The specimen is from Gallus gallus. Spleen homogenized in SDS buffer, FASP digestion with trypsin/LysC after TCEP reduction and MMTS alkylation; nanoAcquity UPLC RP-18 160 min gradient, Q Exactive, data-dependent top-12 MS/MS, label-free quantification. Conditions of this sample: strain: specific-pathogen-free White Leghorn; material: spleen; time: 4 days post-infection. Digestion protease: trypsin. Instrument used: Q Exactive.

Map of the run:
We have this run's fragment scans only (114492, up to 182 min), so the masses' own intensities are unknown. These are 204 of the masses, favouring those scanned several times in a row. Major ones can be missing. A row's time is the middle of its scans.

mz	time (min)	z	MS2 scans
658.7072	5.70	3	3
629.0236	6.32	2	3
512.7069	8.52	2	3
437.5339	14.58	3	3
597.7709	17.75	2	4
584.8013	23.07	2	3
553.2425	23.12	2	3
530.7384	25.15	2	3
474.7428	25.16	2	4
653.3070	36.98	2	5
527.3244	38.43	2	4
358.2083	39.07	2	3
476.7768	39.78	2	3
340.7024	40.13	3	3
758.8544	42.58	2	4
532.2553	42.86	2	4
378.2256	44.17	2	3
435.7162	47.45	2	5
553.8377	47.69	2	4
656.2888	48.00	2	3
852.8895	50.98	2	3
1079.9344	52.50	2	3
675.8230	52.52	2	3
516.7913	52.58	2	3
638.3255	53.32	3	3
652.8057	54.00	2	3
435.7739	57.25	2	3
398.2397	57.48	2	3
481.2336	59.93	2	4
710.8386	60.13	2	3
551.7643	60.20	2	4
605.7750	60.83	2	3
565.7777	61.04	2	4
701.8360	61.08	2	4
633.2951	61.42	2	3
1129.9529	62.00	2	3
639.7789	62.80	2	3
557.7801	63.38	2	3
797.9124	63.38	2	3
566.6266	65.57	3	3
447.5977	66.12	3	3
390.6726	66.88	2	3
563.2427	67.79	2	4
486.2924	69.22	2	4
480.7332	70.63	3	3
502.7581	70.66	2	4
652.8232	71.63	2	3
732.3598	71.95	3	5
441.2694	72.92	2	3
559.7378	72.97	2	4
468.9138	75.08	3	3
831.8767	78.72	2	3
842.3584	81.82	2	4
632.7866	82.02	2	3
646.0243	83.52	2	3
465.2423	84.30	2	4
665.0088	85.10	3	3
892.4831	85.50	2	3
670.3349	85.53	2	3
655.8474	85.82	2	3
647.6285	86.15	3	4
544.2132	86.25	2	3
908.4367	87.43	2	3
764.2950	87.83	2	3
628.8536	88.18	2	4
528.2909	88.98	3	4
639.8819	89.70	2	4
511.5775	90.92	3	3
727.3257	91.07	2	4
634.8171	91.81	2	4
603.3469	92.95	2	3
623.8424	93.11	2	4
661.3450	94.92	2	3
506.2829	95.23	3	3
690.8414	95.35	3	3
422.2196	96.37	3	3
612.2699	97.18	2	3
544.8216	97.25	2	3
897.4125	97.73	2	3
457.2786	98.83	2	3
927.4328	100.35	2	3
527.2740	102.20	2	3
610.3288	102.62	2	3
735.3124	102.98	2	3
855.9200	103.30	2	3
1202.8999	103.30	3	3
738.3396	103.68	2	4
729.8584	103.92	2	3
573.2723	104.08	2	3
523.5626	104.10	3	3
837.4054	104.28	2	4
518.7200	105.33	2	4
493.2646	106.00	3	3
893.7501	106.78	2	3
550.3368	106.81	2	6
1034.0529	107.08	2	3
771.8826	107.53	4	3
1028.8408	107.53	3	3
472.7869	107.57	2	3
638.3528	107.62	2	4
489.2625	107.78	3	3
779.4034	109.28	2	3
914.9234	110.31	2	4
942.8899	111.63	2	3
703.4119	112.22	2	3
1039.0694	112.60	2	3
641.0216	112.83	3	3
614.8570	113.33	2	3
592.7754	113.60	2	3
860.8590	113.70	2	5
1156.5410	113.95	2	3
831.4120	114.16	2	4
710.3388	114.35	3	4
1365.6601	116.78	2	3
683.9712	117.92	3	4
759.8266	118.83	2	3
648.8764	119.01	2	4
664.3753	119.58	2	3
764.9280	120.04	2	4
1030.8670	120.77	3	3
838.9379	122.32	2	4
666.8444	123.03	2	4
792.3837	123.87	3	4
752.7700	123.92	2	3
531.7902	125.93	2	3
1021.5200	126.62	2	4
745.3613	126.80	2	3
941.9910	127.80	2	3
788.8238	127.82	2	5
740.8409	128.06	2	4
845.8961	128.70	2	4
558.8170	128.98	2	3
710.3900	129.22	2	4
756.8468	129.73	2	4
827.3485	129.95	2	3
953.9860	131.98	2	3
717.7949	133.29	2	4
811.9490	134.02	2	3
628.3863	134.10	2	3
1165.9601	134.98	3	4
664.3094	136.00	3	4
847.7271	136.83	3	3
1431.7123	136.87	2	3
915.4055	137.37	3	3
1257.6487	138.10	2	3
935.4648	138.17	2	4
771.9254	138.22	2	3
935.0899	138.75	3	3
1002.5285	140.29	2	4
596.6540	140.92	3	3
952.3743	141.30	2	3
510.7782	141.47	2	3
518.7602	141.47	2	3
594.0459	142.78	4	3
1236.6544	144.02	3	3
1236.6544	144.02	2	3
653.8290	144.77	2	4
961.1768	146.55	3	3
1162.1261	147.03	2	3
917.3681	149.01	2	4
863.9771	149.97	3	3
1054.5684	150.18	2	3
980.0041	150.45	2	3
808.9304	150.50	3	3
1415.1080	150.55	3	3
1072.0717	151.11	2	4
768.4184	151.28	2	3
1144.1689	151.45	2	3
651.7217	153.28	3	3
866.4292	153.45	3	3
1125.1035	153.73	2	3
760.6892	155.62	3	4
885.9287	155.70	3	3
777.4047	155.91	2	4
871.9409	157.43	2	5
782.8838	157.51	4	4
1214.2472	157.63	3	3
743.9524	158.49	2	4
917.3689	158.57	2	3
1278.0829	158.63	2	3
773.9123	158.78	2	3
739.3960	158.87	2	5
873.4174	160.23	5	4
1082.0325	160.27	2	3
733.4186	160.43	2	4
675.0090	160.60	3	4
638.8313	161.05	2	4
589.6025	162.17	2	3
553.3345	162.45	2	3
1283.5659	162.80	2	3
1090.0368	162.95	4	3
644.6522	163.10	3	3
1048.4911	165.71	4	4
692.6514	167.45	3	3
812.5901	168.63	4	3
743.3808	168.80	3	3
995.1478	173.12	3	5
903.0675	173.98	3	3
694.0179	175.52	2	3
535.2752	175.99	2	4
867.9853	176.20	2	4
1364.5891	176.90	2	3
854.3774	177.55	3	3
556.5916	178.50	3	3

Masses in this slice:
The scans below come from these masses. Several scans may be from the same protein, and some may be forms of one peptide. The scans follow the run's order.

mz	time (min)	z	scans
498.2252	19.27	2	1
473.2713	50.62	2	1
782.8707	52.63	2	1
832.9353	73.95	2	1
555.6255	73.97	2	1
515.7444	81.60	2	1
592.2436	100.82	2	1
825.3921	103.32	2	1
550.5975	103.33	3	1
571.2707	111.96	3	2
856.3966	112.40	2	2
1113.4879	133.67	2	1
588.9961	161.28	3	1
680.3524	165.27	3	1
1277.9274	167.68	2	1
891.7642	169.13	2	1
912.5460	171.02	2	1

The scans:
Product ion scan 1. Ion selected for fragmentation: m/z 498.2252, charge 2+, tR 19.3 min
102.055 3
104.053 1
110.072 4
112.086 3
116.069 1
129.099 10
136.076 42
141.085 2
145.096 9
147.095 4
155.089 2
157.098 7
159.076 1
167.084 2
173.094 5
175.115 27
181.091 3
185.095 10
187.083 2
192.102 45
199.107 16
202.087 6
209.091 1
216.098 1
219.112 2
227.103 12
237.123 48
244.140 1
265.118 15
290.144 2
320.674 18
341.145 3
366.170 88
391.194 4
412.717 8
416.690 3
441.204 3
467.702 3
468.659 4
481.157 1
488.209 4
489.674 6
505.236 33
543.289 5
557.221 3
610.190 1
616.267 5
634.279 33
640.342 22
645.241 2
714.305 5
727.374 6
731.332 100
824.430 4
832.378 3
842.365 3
Call: YTPENTDR
Assignment confidence: 0.99
From: ATP-dependent DNA/RNA helicase DHX36 (DHX36, A0A1D5PHB6)
Matched peaks: 290.14: y2 | 391.19: y3 | 505.24: y4 | 634.28: y5 | 731.33: y6 | 366.17: y6(2+) | 832.38: y7 | 416.69: y7(2+) | 265.12: b2 | 488.21: y4-NH3 | 616.27: y5-H2O | 714.31: y6-NH3 | 237.12: a2 | 199.11: TP internal | 209.09: PE-H2O internal | 216.10: NT internal | 227.10: PE internal | 341.15: PEN internal | 557.22: PENTD internal | 102.06: E immonium | 112.09: R-NH3 immonium | 136.08: Y immonium

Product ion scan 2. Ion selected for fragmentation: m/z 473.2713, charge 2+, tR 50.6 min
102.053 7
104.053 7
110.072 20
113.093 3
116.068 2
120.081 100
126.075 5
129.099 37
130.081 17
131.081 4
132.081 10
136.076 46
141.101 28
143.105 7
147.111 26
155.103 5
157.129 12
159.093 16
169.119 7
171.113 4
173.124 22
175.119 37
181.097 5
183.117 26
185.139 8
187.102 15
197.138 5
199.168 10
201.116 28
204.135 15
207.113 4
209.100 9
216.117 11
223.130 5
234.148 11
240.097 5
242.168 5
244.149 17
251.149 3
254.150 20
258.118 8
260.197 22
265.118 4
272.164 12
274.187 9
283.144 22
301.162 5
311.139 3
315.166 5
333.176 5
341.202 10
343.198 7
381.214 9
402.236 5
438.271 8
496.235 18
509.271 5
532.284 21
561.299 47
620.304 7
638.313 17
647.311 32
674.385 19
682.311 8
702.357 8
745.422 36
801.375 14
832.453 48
Call: ISAISVAER
Assignment confidence: 0.85
From: ATP-dependent DNA/RNA helicase DHX36 (DHX36, A0A1D5PHB6)
Matched peaks: 175.12: y1 | 561.30: y5 | 674.39: y6 | 745.42: y7 | 832.45: y8 | 272.16: b3 | 254.15: b3-H2O

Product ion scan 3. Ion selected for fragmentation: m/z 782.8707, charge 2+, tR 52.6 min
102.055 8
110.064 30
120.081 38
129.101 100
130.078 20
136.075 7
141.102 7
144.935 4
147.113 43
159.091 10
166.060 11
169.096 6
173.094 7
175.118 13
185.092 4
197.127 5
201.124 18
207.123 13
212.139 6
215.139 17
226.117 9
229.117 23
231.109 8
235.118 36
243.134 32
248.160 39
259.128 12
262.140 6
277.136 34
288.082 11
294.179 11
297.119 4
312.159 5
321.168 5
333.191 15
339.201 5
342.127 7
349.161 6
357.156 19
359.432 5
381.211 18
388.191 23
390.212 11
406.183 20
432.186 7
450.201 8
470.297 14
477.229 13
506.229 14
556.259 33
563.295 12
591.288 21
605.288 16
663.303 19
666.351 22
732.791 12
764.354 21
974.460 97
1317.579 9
Call: IENPHPVDWNDTK
Assignment confidence: 0.99
From: ATP-dependent DNA/RNA helicase DHX36 (DHX36, A0A1D5PHB6)
Matched peaks: 147.11: y1 | 248.16: y2 | 477.23: y4 | 663.30: y5 | 974.46: y8 | 556.26: y9(2+) | 243.13: b2 | 591.29: b5 | 1317.58: b11 | 129.10: y1-H2O | 215.14: a2 | 563.30: a5 | 349.16: NPH internal | 102.06: E immonium | 159.09: W immonium

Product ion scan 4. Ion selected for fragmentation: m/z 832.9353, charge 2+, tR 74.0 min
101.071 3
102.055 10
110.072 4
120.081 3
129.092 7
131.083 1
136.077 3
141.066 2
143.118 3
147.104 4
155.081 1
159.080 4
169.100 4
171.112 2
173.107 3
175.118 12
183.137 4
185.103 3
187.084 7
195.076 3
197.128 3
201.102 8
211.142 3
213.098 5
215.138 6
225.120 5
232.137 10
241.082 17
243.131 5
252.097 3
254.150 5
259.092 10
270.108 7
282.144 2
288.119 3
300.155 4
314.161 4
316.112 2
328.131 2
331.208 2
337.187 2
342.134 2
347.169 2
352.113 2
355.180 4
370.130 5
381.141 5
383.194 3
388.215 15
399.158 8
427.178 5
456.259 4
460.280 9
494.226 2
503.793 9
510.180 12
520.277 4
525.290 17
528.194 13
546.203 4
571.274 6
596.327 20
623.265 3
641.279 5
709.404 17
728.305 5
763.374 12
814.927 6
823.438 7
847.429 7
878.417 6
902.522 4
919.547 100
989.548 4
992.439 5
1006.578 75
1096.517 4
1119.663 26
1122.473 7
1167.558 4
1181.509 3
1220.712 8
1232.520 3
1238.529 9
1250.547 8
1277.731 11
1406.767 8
Call: EEEGTLSPILAHGGVR
Assignment confidence: 0.99
From: AP-1 complex subunit mu-1 (AP1M1, Q5ZMG7)
Matched peaks: 175.12: y1 | 331.21: y3 | 525.29: y5 | 596.33: y6 | 709.40: y7 | 919.55: y9 | 460.28: y9(2+) | 1006.58: y10 | 503.79: y10(2+) | 1119.66: y11 | 1220.71: y12 | 1277.73: y13 | 1406.77: y14 | 259.09: b2 | 546.20: b5 | 902.52: y9-NH3 | 989.55: y10-NH3 | 241.08: b2-H2O | 528.19: b5-H2O | 641.28: b6-H2O | 728.31: b7-H2O | 102.06: a1 | 197.13: TL-H2O internal | 211.14: PI internal | 215.14: TL internal | 270.11: EGT-H2O internal | 288.12: EGT internal | 316.11: EEG internal | 110.07: H immonium

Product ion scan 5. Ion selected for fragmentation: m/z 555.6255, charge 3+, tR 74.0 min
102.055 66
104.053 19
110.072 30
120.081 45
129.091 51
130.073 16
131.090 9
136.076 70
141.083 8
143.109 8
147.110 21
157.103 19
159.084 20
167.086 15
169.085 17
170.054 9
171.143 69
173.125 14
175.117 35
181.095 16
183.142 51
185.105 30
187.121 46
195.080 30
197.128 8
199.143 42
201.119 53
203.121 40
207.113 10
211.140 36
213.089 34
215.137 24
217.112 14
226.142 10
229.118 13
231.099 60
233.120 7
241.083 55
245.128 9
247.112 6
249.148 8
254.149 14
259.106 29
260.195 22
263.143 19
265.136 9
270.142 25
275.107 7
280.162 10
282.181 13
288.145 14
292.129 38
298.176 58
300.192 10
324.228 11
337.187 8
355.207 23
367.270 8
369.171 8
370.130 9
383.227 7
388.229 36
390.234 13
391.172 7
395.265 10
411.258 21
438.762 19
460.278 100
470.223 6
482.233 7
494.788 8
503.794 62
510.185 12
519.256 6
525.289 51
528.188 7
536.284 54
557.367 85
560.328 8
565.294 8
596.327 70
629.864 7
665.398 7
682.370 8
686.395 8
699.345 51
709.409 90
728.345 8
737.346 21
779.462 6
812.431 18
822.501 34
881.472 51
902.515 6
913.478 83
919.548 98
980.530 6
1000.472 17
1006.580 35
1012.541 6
The same neutral mass as scan 4, at another charge and at about the same time. The peaks in common include scan 4's y1, y5, y6, y7, y9, y9(2+), y10 and y10(2+).
Call: EEEGTLSPILAHGGVR
Assignment confidence: 0.99
From: AP-1 complex subunit mu-1 (AP1M1, Q5ZMG7)
Matched peaks: 175.12: y1 | 388.23: y4 | 525.29: y5 | 596.33: y6 | 709.41: y7 | 355.21: y7(2+) | 822.50: y8 | 919.55: y9 | 460.28: y9(2+) | 1006.58: y10 | 503.79: y10(2+) | 902.52: y9-NH3 | 494.79: y10-H2O(2+) | 241.08: b2-H2O | 528.19: b5-H2O | 102.06: a1 | 231.10: a2 | 298.18: LSP internal | 324.23: PIL internal | 395.27: PILA internal | 411.26: LSPI internal | 110.07: H immonium

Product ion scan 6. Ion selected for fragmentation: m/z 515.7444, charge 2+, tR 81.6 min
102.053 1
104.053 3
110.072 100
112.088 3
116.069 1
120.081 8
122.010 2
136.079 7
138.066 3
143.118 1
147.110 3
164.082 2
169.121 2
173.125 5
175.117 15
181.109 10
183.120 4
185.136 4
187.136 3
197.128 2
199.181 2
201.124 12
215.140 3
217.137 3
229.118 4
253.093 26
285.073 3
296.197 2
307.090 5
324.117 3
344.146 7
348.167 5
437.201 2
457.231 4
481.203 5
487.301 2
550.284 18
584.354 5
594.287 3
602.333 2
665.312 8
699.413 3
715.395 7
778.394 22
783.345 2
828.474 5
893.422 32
Call: HDLDLIC[+45.9877]R
Assignment confidence: 0.99
From: Serine/threonine-protein phosphatase PP1-beta catalytic subunit (PPP1CB, P62207)
Matched peaks: 175.12: y1 | 324.12: y2 | 437.20: y3 | 550.28: y4 | 665.31: y5 | 778.39: y6 | 893.42: y7 | 253.09: b2 | 481.20: b4 | 594.29: b5 | 307.09: y2-NH3 | 348.17: b3-H2O | 201.12: DL-CO internal | 229.12: DL internal | 344.15: DLD internal | 457.23: DLDL internal | 110.07: H immonium | 112.09: R-NH3 immonium

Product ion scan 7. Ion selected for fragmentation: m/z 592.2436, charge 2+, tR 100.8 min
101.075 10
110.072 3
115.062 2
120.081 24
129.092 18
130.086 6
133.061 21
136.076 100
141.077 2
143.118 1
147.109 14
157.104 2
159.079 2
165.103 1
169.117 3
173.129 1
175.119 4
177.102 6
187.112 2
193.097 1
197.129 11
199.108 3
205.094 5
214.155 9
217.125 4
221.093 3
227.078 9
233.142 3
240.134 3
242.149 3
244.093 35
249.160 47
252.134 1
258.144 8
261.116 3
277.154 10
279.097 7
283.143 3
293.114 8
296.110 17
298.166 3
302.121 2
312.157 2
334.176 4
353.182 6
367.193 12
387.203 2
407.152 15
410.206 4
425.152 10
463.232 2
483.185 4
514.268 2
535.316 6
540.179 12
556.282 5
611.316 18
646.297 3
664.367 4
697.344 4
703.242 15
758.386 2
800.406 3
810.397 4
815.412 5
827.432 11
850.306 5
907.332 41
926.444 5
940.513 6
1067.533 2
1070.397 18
Call: IYGFYDEC[+45.9877]K
Assignment confidence: 0.99
From: Serine/threonine-protein phosphatase PP1-beta catalytic subunit (PPP1CB, P62207)
Matched peaks: 296.11: y2 | 425.15: y3 | 540.18: y4 | 703.24: y5 | 850.31: y6 | 907.33: y7 | 1070.40: y8 | 277.15: b2 | 334.18: b3 | 130.09: y1-NH3 | 463.23: b4-H2O | 249.16: a2 | 193.10: YG-CO internal | 221.09: YG internal | 279.10: YD internal | 483.19: GFYD internal | 120.08: F immonium | 136.08: Y immonium

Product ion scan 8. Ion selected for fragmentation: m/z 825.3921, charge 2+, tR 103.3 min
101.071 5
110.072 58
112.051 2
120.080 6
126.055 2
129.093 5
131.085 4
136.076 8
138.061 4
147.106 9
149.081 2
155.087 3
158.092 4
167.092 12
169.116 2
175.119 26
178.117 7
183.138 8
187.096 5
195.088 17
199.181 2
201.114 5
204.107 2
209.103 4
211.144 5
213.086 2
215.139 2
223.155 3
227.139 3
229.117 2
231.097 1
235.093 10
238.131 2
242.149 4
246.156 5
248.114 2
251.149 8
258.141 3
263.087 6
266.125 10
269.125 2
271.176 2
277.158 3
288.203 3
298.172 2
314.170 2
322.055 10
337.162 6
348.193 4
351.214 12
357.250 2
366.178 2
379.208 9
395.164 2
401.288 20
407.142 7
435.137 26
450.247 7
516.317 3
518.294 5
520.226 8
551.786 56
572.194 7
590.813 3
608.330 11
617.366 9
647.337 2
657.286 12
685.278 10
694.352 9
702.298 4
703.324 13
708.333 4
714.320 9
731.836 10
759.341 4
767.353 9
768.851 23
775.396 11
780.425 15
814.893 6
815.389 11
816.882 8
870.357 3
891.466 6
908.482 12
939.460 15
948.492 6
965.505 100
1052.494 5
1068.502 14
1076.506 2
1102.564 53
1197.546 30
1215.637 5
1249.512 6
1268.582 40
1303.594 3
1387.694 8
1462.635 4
Call: IC[+45.9877]GDIHGQYTDLLR
Assignment confidence: 0.99
From: Serine/threonine-protein phosphatase PP1-beta catalytic subunit (PPP1CB, P62207)
Matched peaks: 175.12: y1 | 288.20: y2 | 401.29: y3 | 516.32: y4 | 617.37: y5 | 780.43: y6 | 908.48: y7 | 965.51: y8 | 1102.56: y9 | 551.79: y9(2+) | 1215.64: y10 | 608.33: y10(2+) | 1387.69: y12 | 694.35: y12(2+) | 768.85: y13(2+) | 263.09: b2 | 435.14: b4 | 685.28: b6 | 870.36: b8 | 1249.51: b11 | 158.09: y1-NH3 | 271.18: y2-NH3 | 891.47: y7-NH3 | 235.09: a2 | 407.14: a4 | 657.29: a6 | 816.88: precursor-NH3(2+) | 167.09: HG-CO internal | 195.09: HG internal | 223.16: IH-CO internal | 229.12: DI internal | 251.15: IH internal | 322.06: C[+45.9877]GD internal | 366.18: DIH internal | 101.07: Q immonium | 110.07: H immonium | 136.08: Y immonium

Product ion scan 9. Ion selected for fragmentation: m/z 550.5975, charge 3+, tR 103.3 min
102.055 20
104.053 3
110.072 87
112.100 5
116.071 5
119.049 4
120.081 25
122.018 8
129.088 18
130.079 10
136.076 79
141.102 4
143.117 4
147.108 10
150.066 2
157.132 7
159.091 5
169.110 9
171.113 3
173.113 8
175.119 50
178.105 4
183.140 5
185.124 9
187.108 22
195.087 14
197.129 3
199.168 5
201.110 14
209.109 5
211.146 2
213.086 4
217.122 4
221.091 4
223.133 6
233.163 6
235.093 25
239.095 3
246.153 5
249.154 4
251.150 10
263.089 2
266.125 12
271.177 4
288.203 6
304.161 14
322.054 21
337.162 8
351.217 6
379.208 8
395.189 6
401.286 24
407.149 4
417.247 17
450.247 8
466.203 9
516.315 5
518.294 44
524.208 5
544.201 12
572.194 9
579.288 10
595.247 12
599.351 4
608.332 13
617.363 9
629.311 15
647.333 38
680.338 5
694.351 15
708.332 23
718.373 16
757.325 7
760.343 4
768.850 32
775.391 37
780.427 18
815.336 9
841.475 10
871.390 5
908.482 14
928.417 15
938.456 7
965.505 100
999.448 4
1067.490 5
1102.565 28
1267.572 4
Same neutral mass as scan 8, at another charge and at about the same time. Shared peaks include scan 8's y5, y6, y7, y8, y9, y10(2+), y12(2+) and y13(2+).
Call: IC[+45.9877]GDIHGQYTDLLR
Assignment confidence: 0.99
From: Serine/threonine-protein phosphatase PP1-beta catalytic subunit (PPP1CB, P62207)
Matched peaks: 175.12: y1 | 288.20: y2 | 401.29: y3 | 516.32: y4 | 617.36: y5 | 780.43: y6 | 908.48: y7 | 965.51: y8 | 1102.57: y9 | 608.33: y10(2+) | 694.35: y12(2+) | 768.85: y13(2+) | 263.09: b2 | 271.18: y2-NH3 | 599.35: y5-H2O | 760.34: y13-NH3(2+) | 235.09: a2 | 195.09: HG internal | 251.15: IH internal | 322.05: C[+45.9877]GD internal | 110.07: H immonium | 136.08: Y immonium
Likely also present: IAGHAEEYGAETLER, charge 3, m/z 549.27; its peaks: 304.16: y2 | 379.21: b4 | 417.25: y3 | 450.25: b5 | 518.29: y4 | 579.29: b6 | 647.33: y5 | 708.33: b7 | 718.37: y6 | 775.39: y7 | 871.39: b8 | 928.42: b9 | 938.46: y8 | 999.45: b10

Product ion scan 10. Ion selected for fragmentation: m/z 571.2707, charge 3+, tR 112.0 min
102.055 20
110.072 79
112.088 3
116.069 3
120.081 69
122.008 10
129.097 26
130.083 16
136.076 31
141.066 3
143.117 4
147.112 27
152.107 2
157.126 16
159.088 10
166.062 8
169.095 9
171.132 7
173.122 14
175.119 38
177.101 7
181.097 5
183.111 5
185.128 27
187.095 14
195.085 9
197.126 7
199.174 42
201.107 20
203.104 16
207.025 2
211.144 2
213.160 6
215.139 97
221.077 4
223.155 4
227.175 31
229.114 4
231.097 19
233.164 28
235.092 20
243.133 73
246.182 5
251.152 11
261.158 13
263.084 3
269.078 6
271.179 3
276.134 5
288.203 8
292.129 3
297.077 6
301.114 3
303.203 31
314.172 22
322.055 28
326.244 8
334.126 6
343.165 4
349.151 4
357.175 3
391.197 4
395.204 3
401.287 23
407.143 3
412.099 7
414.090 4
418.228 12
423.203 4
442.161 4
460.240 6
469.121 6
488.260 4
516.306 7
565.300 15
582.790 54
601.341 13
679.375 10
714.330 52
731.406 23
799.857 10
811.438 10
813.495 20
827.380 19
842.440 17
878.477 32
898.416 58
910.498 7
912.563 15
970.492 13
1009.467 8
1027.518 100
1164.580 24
Call: IC[+45.9877]GDIHGQYYDLLR
Assignment confidence: 0.99
From: a variant or close relative of Serine/threonine-protein phosphatase PP1-beta catalytic subunit (PPP1CB, P62207)
Matched peaks: 175.12: y1 | 288.20: y2 | 401.29: y3 | 516.31: y4 | 679.38: y5 | 842.44: y6 | 970.49: y7 | 1027.52: y8 | 1164.58: y9 | 582.79: y9(2+) | 799.86: y13(2+) | 263.08: b2 | 271.18: y2-NH3 | 235.09: a2 | 349.15: GQY internal | 442.16: YYD internal | 110.07: H immonium | 112.09: R-NH3 immonium | 136.08: Y immonium
Likely also present: LEALC[+45.9877]FDGVK, charge 2, m/z 570.77; its peaks: 147.11: y1 | 243.13: b2 | 246.18: y2 | 303.20: y3 | 314.17: b3 | 418.23: y4 | 565.30: y5 | 827.38: y7 | 898.42: y8

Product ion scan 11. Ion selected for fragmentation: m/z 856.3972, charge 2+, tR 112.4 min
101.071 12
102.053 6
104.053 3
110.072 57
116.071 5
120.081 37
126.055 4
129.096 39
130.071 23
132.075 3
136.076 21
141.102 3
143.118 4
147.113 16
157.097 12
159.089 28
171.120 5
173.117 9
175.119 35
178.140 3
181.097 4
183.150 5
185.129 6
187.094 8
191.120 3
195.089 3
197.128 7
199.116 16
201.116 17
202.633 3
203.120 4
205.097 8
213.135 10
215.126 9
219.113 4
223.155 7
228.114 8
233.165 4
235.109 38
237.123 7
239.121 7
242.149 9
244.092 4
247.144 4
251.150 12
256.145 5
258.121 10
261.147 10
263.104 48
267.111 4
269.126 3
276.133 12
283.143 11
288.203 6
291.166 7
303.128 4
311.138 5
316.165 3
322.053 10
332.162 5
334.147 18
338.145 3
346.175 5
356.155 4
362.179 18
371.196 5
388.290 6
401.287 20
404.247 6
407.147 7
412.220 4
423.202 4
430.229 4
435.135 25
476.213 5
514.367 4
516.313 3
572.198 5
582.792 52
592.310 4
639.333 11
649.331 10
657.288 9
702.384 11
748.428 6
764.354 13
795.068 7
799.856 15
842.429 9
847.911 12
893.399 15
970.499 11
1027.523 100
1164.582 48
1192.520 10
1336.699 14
The same neutral mass as scan 10, in a different charge state and at about the same time. Recurring here: scan 10's y2, y3, y4, y7, y8, y9, y9(2+) and y13(2+).
Call: IC[+45.9877]GDIHGQYYDLLR
Assignment confidence: 0.99
From: a variant or close relative of Serine/threonine-protein phosphatase PP1-beta catalytic subunit (PPP1CB, P62207)
Matched peaks: 175.12: y1 | 288.20: y2 | 401.29: y3 | 516.31: y4 | 970.50: y7 | 1027.52: y8 | 1164.58: y9 | 582.79: y9(2+) | 639.33: y10(2+) | 799.86: y13(2+) | 435.14: b4 | 322.05: C[+45.9877]GD internal | 423.20: GDIH internal | 101.07: Q immonium | 110.07: H immonium | 136.08: Y immonium

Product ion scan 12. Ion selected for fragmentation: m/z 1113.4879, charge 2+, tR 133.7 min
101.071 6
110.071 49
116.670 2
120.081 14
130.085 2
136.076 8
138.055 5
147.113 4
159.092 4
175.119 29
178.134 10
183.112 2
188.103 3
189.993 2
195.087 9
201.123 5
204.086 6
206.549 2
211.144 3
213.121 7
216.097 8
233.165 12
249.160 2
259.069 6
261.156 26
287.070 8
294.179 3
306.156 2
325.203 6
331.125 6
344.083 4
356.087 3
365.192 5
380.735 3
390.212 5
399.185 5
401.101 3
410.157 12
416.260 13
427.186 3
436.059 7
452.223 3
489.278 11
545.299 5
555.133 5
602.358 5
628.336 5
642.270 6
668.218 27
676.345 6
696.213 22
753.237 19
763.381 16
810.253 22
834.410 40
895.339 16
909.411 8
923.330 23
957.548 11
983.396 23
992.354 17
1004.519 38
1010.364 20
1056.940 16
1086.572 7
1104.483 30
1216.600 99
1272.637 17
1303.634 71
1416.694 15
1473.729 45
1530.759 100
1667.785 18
Call: IFC[+45.9877]C[+45.9877]HGGLSPDLQSMEQIR
Assignment confidence: 0.99
From: Serine/threonine-protein phosphatase PP1-beta catalytic subunit (PPP1CB, P62207)
Matched peaks: 175.12: y1 | 416.26: y3 | 545.30: y4 | 676.35: y5 | 763.38: y6 | 1004.52: y8 | 1216.60: y10 | 1303.63: y11 | 1416.69: y12 | 1473.73: y13 | 1530.76: y14 | 1667.79: y15 | 834.41: y15(2+) | 983.40: y17(2+) | 1056.94: y18(2+) | 261.16: b2 | 410.16: b3 | 696.21: b5 | 753.24: b6 | 810.25: b7 | 923.33: b8 | 1010.36: b9 | 992.35: b9-H2O | 233.17: a2 | 668.22: a5 | 895.34: a8 | 1104.48: precursor-H2O(2+) | 183.11: LS-H2O internal | 195.09: HG internal | 201.12: LS internal | 344.08: C[+45.9877]HG internal | 365.19: HGGL internal | 436.06: C[+45.9877]C[+45.9877]H internal | 101.07: Q immonium | 110.07: H immonium | 120.08: F immonium
Likely also present: QSDINTC[+45.9877]FGEEGANLIVQSR, charge 2, m/z 1114.01; its peaks: 216.10: b2 | 331.13: b3 | 489.28: y4 | 602.36: y5 | 957.55: y9

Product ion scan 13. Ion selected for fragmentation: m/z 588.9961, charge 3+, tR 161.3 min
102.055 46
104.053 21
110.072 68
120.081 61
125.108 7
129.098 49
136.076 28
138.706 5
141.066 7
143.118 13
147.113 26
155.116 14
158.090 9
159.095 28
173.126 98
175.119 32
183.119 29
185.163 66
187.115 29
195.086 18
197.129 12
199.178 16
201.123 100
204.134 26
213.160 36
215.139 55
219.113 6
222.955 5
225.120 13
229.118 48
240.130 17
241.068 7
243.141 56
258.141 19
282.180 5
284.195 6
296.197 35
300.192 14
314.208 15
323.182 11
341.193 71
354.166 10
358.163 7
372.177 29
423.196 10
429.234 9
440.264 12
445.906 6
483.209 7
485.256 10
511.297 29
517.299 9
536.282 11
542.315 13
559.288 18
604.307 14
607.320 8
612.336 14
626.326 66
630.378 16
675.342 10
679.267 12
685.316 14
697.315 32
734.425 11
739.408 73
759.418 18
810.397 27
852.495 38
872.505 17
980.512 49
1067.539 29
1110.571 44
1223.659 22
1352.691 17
Call: LSLVELEELLDAVHGK
Assignment confidence: 0.99
From: Seizure threshold 2 homolog (mouse) (SZT2, A0A8V0ZJY5)
Matched peaks: 147.11: y1 | 204.13: y2 | 341.19: y3 | 440.26: y4 | 511.30: y5 | 626.33: y6 | 739.41: y7 | 852.50: y8 | 1110.57: y10 | 1223.66: y11 | 612.34: y11(2+) | 1352.69: y12 | 201.12: b2 | 314.21: b3 | 542.32: b5 | 323.18: y3-H2O | 296.20: b3-H2O | 173.13: a2 | 282.18: SLV-H2O internal | 300.19: SLV internal | 354.17: ELE-H2O internal | 372.18: ELE internal | 423.20: DAVH internal | 429.23: SLVE internal | 485.26: LEEL internal | 102.06: E immonium | 110.07: H immonium

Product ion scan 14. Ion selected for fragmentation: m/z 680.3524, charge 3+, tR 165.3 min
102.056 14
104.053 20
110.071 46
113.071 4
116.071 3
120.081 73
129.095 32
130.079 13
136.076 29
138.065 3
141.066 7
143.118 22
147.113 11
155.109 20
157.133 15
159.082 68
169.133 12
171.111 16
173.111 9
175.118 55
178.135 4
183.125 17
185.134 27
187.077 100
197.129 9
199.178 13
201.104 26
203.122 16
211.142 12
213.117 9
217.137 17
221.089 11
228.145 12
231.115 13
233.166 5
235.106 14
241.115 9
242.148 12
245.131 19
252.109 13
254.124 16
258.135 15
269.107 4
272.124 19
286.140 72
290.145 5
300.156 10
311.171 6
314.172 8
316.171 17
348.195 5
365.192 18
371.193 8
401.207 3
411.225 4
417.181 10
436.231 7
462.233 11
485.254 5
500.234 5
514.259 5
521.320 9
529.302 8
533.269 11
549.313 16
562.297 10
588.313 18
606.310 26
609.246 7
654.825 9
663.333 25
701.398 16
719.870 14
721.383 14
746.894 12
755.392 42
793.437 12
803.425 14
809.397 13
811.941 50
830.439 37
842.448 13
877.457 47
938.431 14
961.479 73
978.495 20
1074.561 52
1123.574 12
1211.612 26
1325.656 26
Call: DAVMLAINHLMELNALDR
Assignment confidence: 0.99
From: ATP-dependent DNA/RNA helicase DHX36 (DHX36, A0A1D5PHB6)
Matched peaks: 175.12: y1 | 290.15: y2 | 588.31: y5 | 701.40: y6 | 830.44: y7 | 961.48: y8 | 1074.56: y9 | 1211.61: y10 | 606.31: y10(2+) | 1325.66: y11 | 663.33: y11(2+) | 719.87: y12(2+) | 755.39: y13(2+) | 811.94: y14(2+) | 877.46: y15(2+) | 286.14: b3 | 417.18: b4 | 654.83: y11-NH3(2+) | 746.89: y13-NH3(2+) | 803.43: y14-NH3(2+) | 143.12: AV-CO internal | 171.11: AV internal | 203.12: VM-CO internal | 217.14: ML-CO internal | 231.12: VM internal | 245.13: ML internal | 252.11: NH internal | 300.16: ALD internal | 316.17: MLA internal | 365.19: INH internal | 436.23: AINH internal | 102.06: E immonium | 104.05: M immonium | 110.07: H immonium

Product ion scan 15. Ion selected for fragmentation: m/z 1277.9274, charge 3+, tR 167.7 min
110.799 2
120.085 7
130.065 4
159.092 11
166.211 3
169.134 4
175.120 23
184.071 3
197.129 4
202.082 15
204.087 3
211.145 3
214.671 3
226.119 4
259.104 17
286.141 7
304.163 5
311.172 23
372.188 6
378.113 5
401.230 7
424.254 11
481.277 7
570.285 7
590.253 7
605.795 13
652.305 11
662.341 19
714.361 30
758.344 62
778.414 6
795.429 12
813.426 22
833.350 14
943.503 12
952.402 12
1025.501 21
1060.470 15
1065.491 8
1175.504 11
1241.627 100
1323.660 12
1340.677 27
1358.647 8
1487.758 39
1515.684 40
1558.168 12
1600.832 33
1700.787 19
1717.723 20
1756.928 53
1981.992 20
Call: IMRPTDVPDQGLLC[+45.9877]DLLWSDPDKDVQGWGENDR at M+2
Assignment confidence: 0.99
From: a variant or close relative of Serine/threonine-protein phosphatase PP1-beta catalytic subunit (PPP1CB, P62207)
Matched peaks: 175.12: y1 | 590.25: y5 | 833.35: y7 | 1060.47: y9 | 1175.50: y10 | 652.31: y11(2+) | 1515.68: y13 | 758.34: y13(2+) | 1717.72: y15 | 952.40: y16(2+) | 1065.49: y18(2+) | 401.23: b3 | 714.36: b6 | 813.43: b7 | 1025.50: b9 | 605.80: b11(2+) | 1323.66: b12 | 662.34: b12(2+) | 1700.79: b15 | 795.43: b7-H2O | 169.13: VP-CO internal | 197.13: VP internal | 378.11: LC[+45.9877]D internal | 159.09: W immonium

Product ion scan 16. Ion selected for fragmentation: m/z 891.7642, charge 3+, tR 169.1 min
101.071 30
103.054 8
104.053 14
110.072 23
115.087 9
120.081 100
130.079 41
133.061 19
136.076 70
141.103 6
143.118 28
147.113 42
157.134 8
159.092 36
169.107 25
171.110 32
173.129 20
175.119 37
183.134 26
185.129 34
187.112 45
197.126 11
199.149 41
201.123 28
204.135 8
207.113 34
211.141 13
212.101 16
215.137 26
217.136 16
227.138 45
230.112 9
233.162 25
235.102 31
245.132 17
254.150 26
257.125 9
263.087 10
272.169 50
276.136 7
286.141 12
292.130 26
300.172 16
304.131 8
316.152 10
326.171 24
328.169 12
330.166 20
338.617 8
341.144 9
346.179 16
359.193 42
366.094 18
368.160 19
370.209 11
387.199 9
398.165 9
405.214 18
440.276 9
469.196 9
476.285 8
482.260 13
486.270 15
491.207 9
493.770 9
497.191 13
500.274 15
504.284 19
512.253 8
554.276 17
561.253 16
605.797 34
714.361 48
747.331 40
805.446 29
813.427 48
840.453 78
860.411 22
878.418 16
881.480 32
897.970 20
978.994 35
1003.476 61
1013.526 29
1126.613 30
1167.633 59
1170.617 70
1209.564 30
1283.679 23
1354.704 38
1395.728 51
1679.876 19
Call: IMRPTDVPDQGLLC[+45.9877]DLLWSDPDK
Assignment confidence: 0.99
From: a variant or close relative of Serine/threonine-protein phosphatase PP1-beta catalytic subunit (PPP1CB, P62207)
Matched peaks: 147.11: y1 | 359.19: y3 | 561.25: y5 | 747.33: y6 | 860.41: y7 | 245.13: b2 | 201.12: b3(2+) | 300.17: b5(2+) | 714.36: b6 | 813.43: b7 | 605.80: b11(2+) | 217.14: a2 | 101.07: Q immonium | 104.05: M immonium | 159.09: W immonium

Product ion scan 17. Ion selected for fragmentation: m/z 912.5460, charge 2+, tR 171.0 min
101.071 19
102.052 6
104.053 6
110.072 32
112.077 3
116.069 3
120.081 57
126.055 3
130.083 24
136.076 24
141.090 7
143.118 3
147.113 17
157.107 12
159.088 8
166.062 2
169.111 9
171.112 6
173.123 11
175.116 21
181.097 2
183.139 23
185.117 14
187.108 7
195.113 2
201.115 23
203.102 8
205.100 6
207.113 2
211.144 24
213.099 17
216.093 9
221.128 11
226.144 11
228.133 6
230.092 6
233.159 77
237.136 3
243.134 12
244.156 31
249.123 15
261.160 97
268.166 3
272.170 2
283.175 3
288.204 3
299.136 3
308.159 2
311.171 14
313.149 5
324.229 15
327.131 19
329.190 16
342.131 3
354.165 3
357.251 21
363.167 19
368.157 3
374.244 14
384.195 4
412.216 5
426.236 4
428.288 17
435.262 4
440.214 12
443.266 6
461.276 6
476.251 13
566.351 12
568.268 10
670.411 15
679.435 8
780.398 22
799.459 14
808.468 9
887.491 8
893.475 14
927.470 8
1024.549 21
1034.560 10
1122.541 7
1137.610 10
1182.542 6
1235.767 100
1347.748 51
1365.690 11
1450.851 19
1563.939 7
Call: IFLSQPILLELEAPLK
Assignment confidence: 0.99
From: Serine/threonine-protein phosphatase PP1-beta catalytic subunit (PPP1CB, P62207)
Matched peaks: 147.11: y1 | 357.25: y3 | 428.29: y4 | 670.41: y6 | 1235.77: y11 | 1450.85: y13 | 1563.94: y14 | 261.16: b2 | 374.24: b3 | 461.28: b4 | 443.27: b4-H2O | 313.15: SQP internal | 324.23: PIL internal | 426.24: LSQP internal | 476.25: FLSQ internal | 679.44: PILLEL internal | 101.07: Q immonium | 120.08: F immonium

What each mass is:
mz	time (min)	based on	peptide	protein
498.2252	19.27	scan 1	YTPENTDR	DHX36
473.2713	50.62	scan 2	ISAISVAER	DHX36
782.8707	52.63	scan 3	IENPHPVDWNDTK	DHX36
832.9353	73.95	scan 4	EEEGTLSPILAHGGVR	AP1M1
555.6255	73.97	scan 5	EEEGTLSPILAHGGVR	AP1M1
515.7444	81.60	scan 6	HDLDLIC[+45.9877]R	PPP1CB
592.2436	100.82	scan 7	IYGFYDEC[+45.9877]K	PPP1CB
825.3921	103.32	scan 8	IC[+45.9877]GDIHGQYTDLLR	PPP1CB
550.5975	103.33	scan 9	IC[+45.9877]GDIHGQYTDLLR	PPP1CB
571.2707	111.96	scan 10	IC[+45.9877]GDIHGQYYDLLR	a variant or close relative of PPP1CB
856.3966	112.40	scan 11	IC[+45.9877]GDIHGQYYDLLR	a variant or close relative of PPP1CB
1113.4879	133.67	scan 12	IFC[+45.9877]C[+45.9877]HGGLSPDLQSMEQIR	PPP1CB
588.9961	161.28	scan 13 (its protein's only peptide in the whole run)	LSLVELEELLDAVHGK	SZT2 (rests on one peptide)
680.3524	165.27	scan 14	DAVMLAINHLMELNALDR	DHX36
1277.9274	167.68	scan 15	IMRPTDVPDQGLLC[+45.9877]DLLWSDPDKDVQGWGENDR at M+2	a variant or close relative of PPP1CB
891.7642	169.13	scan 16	IMRPTDVPDQGLLC[+45.9877]DLLWSDPDK	a variant or close relative of PPP1CB
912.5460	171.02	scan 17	IFLSQPILLELEAPLK	PPP1CB

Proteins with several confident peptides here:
- Scans 1, 2, 3 and 14: 4 peptides of ATP-dependent DNA/RNA helicase DHX36 (DHX36, A0A1D5PHB6). These scans cover residues 246-254, 386-393, 644-661 and 940-952 of its 987 residues.
- Scans 6, 7, 8, 9, 10, 11, 12, 15, 16 and 17: 8 peptides of Serine/threonine-protein phosphatase PP1-beta catalytic subunit (PPP1CB, P62207) or of its close relatives.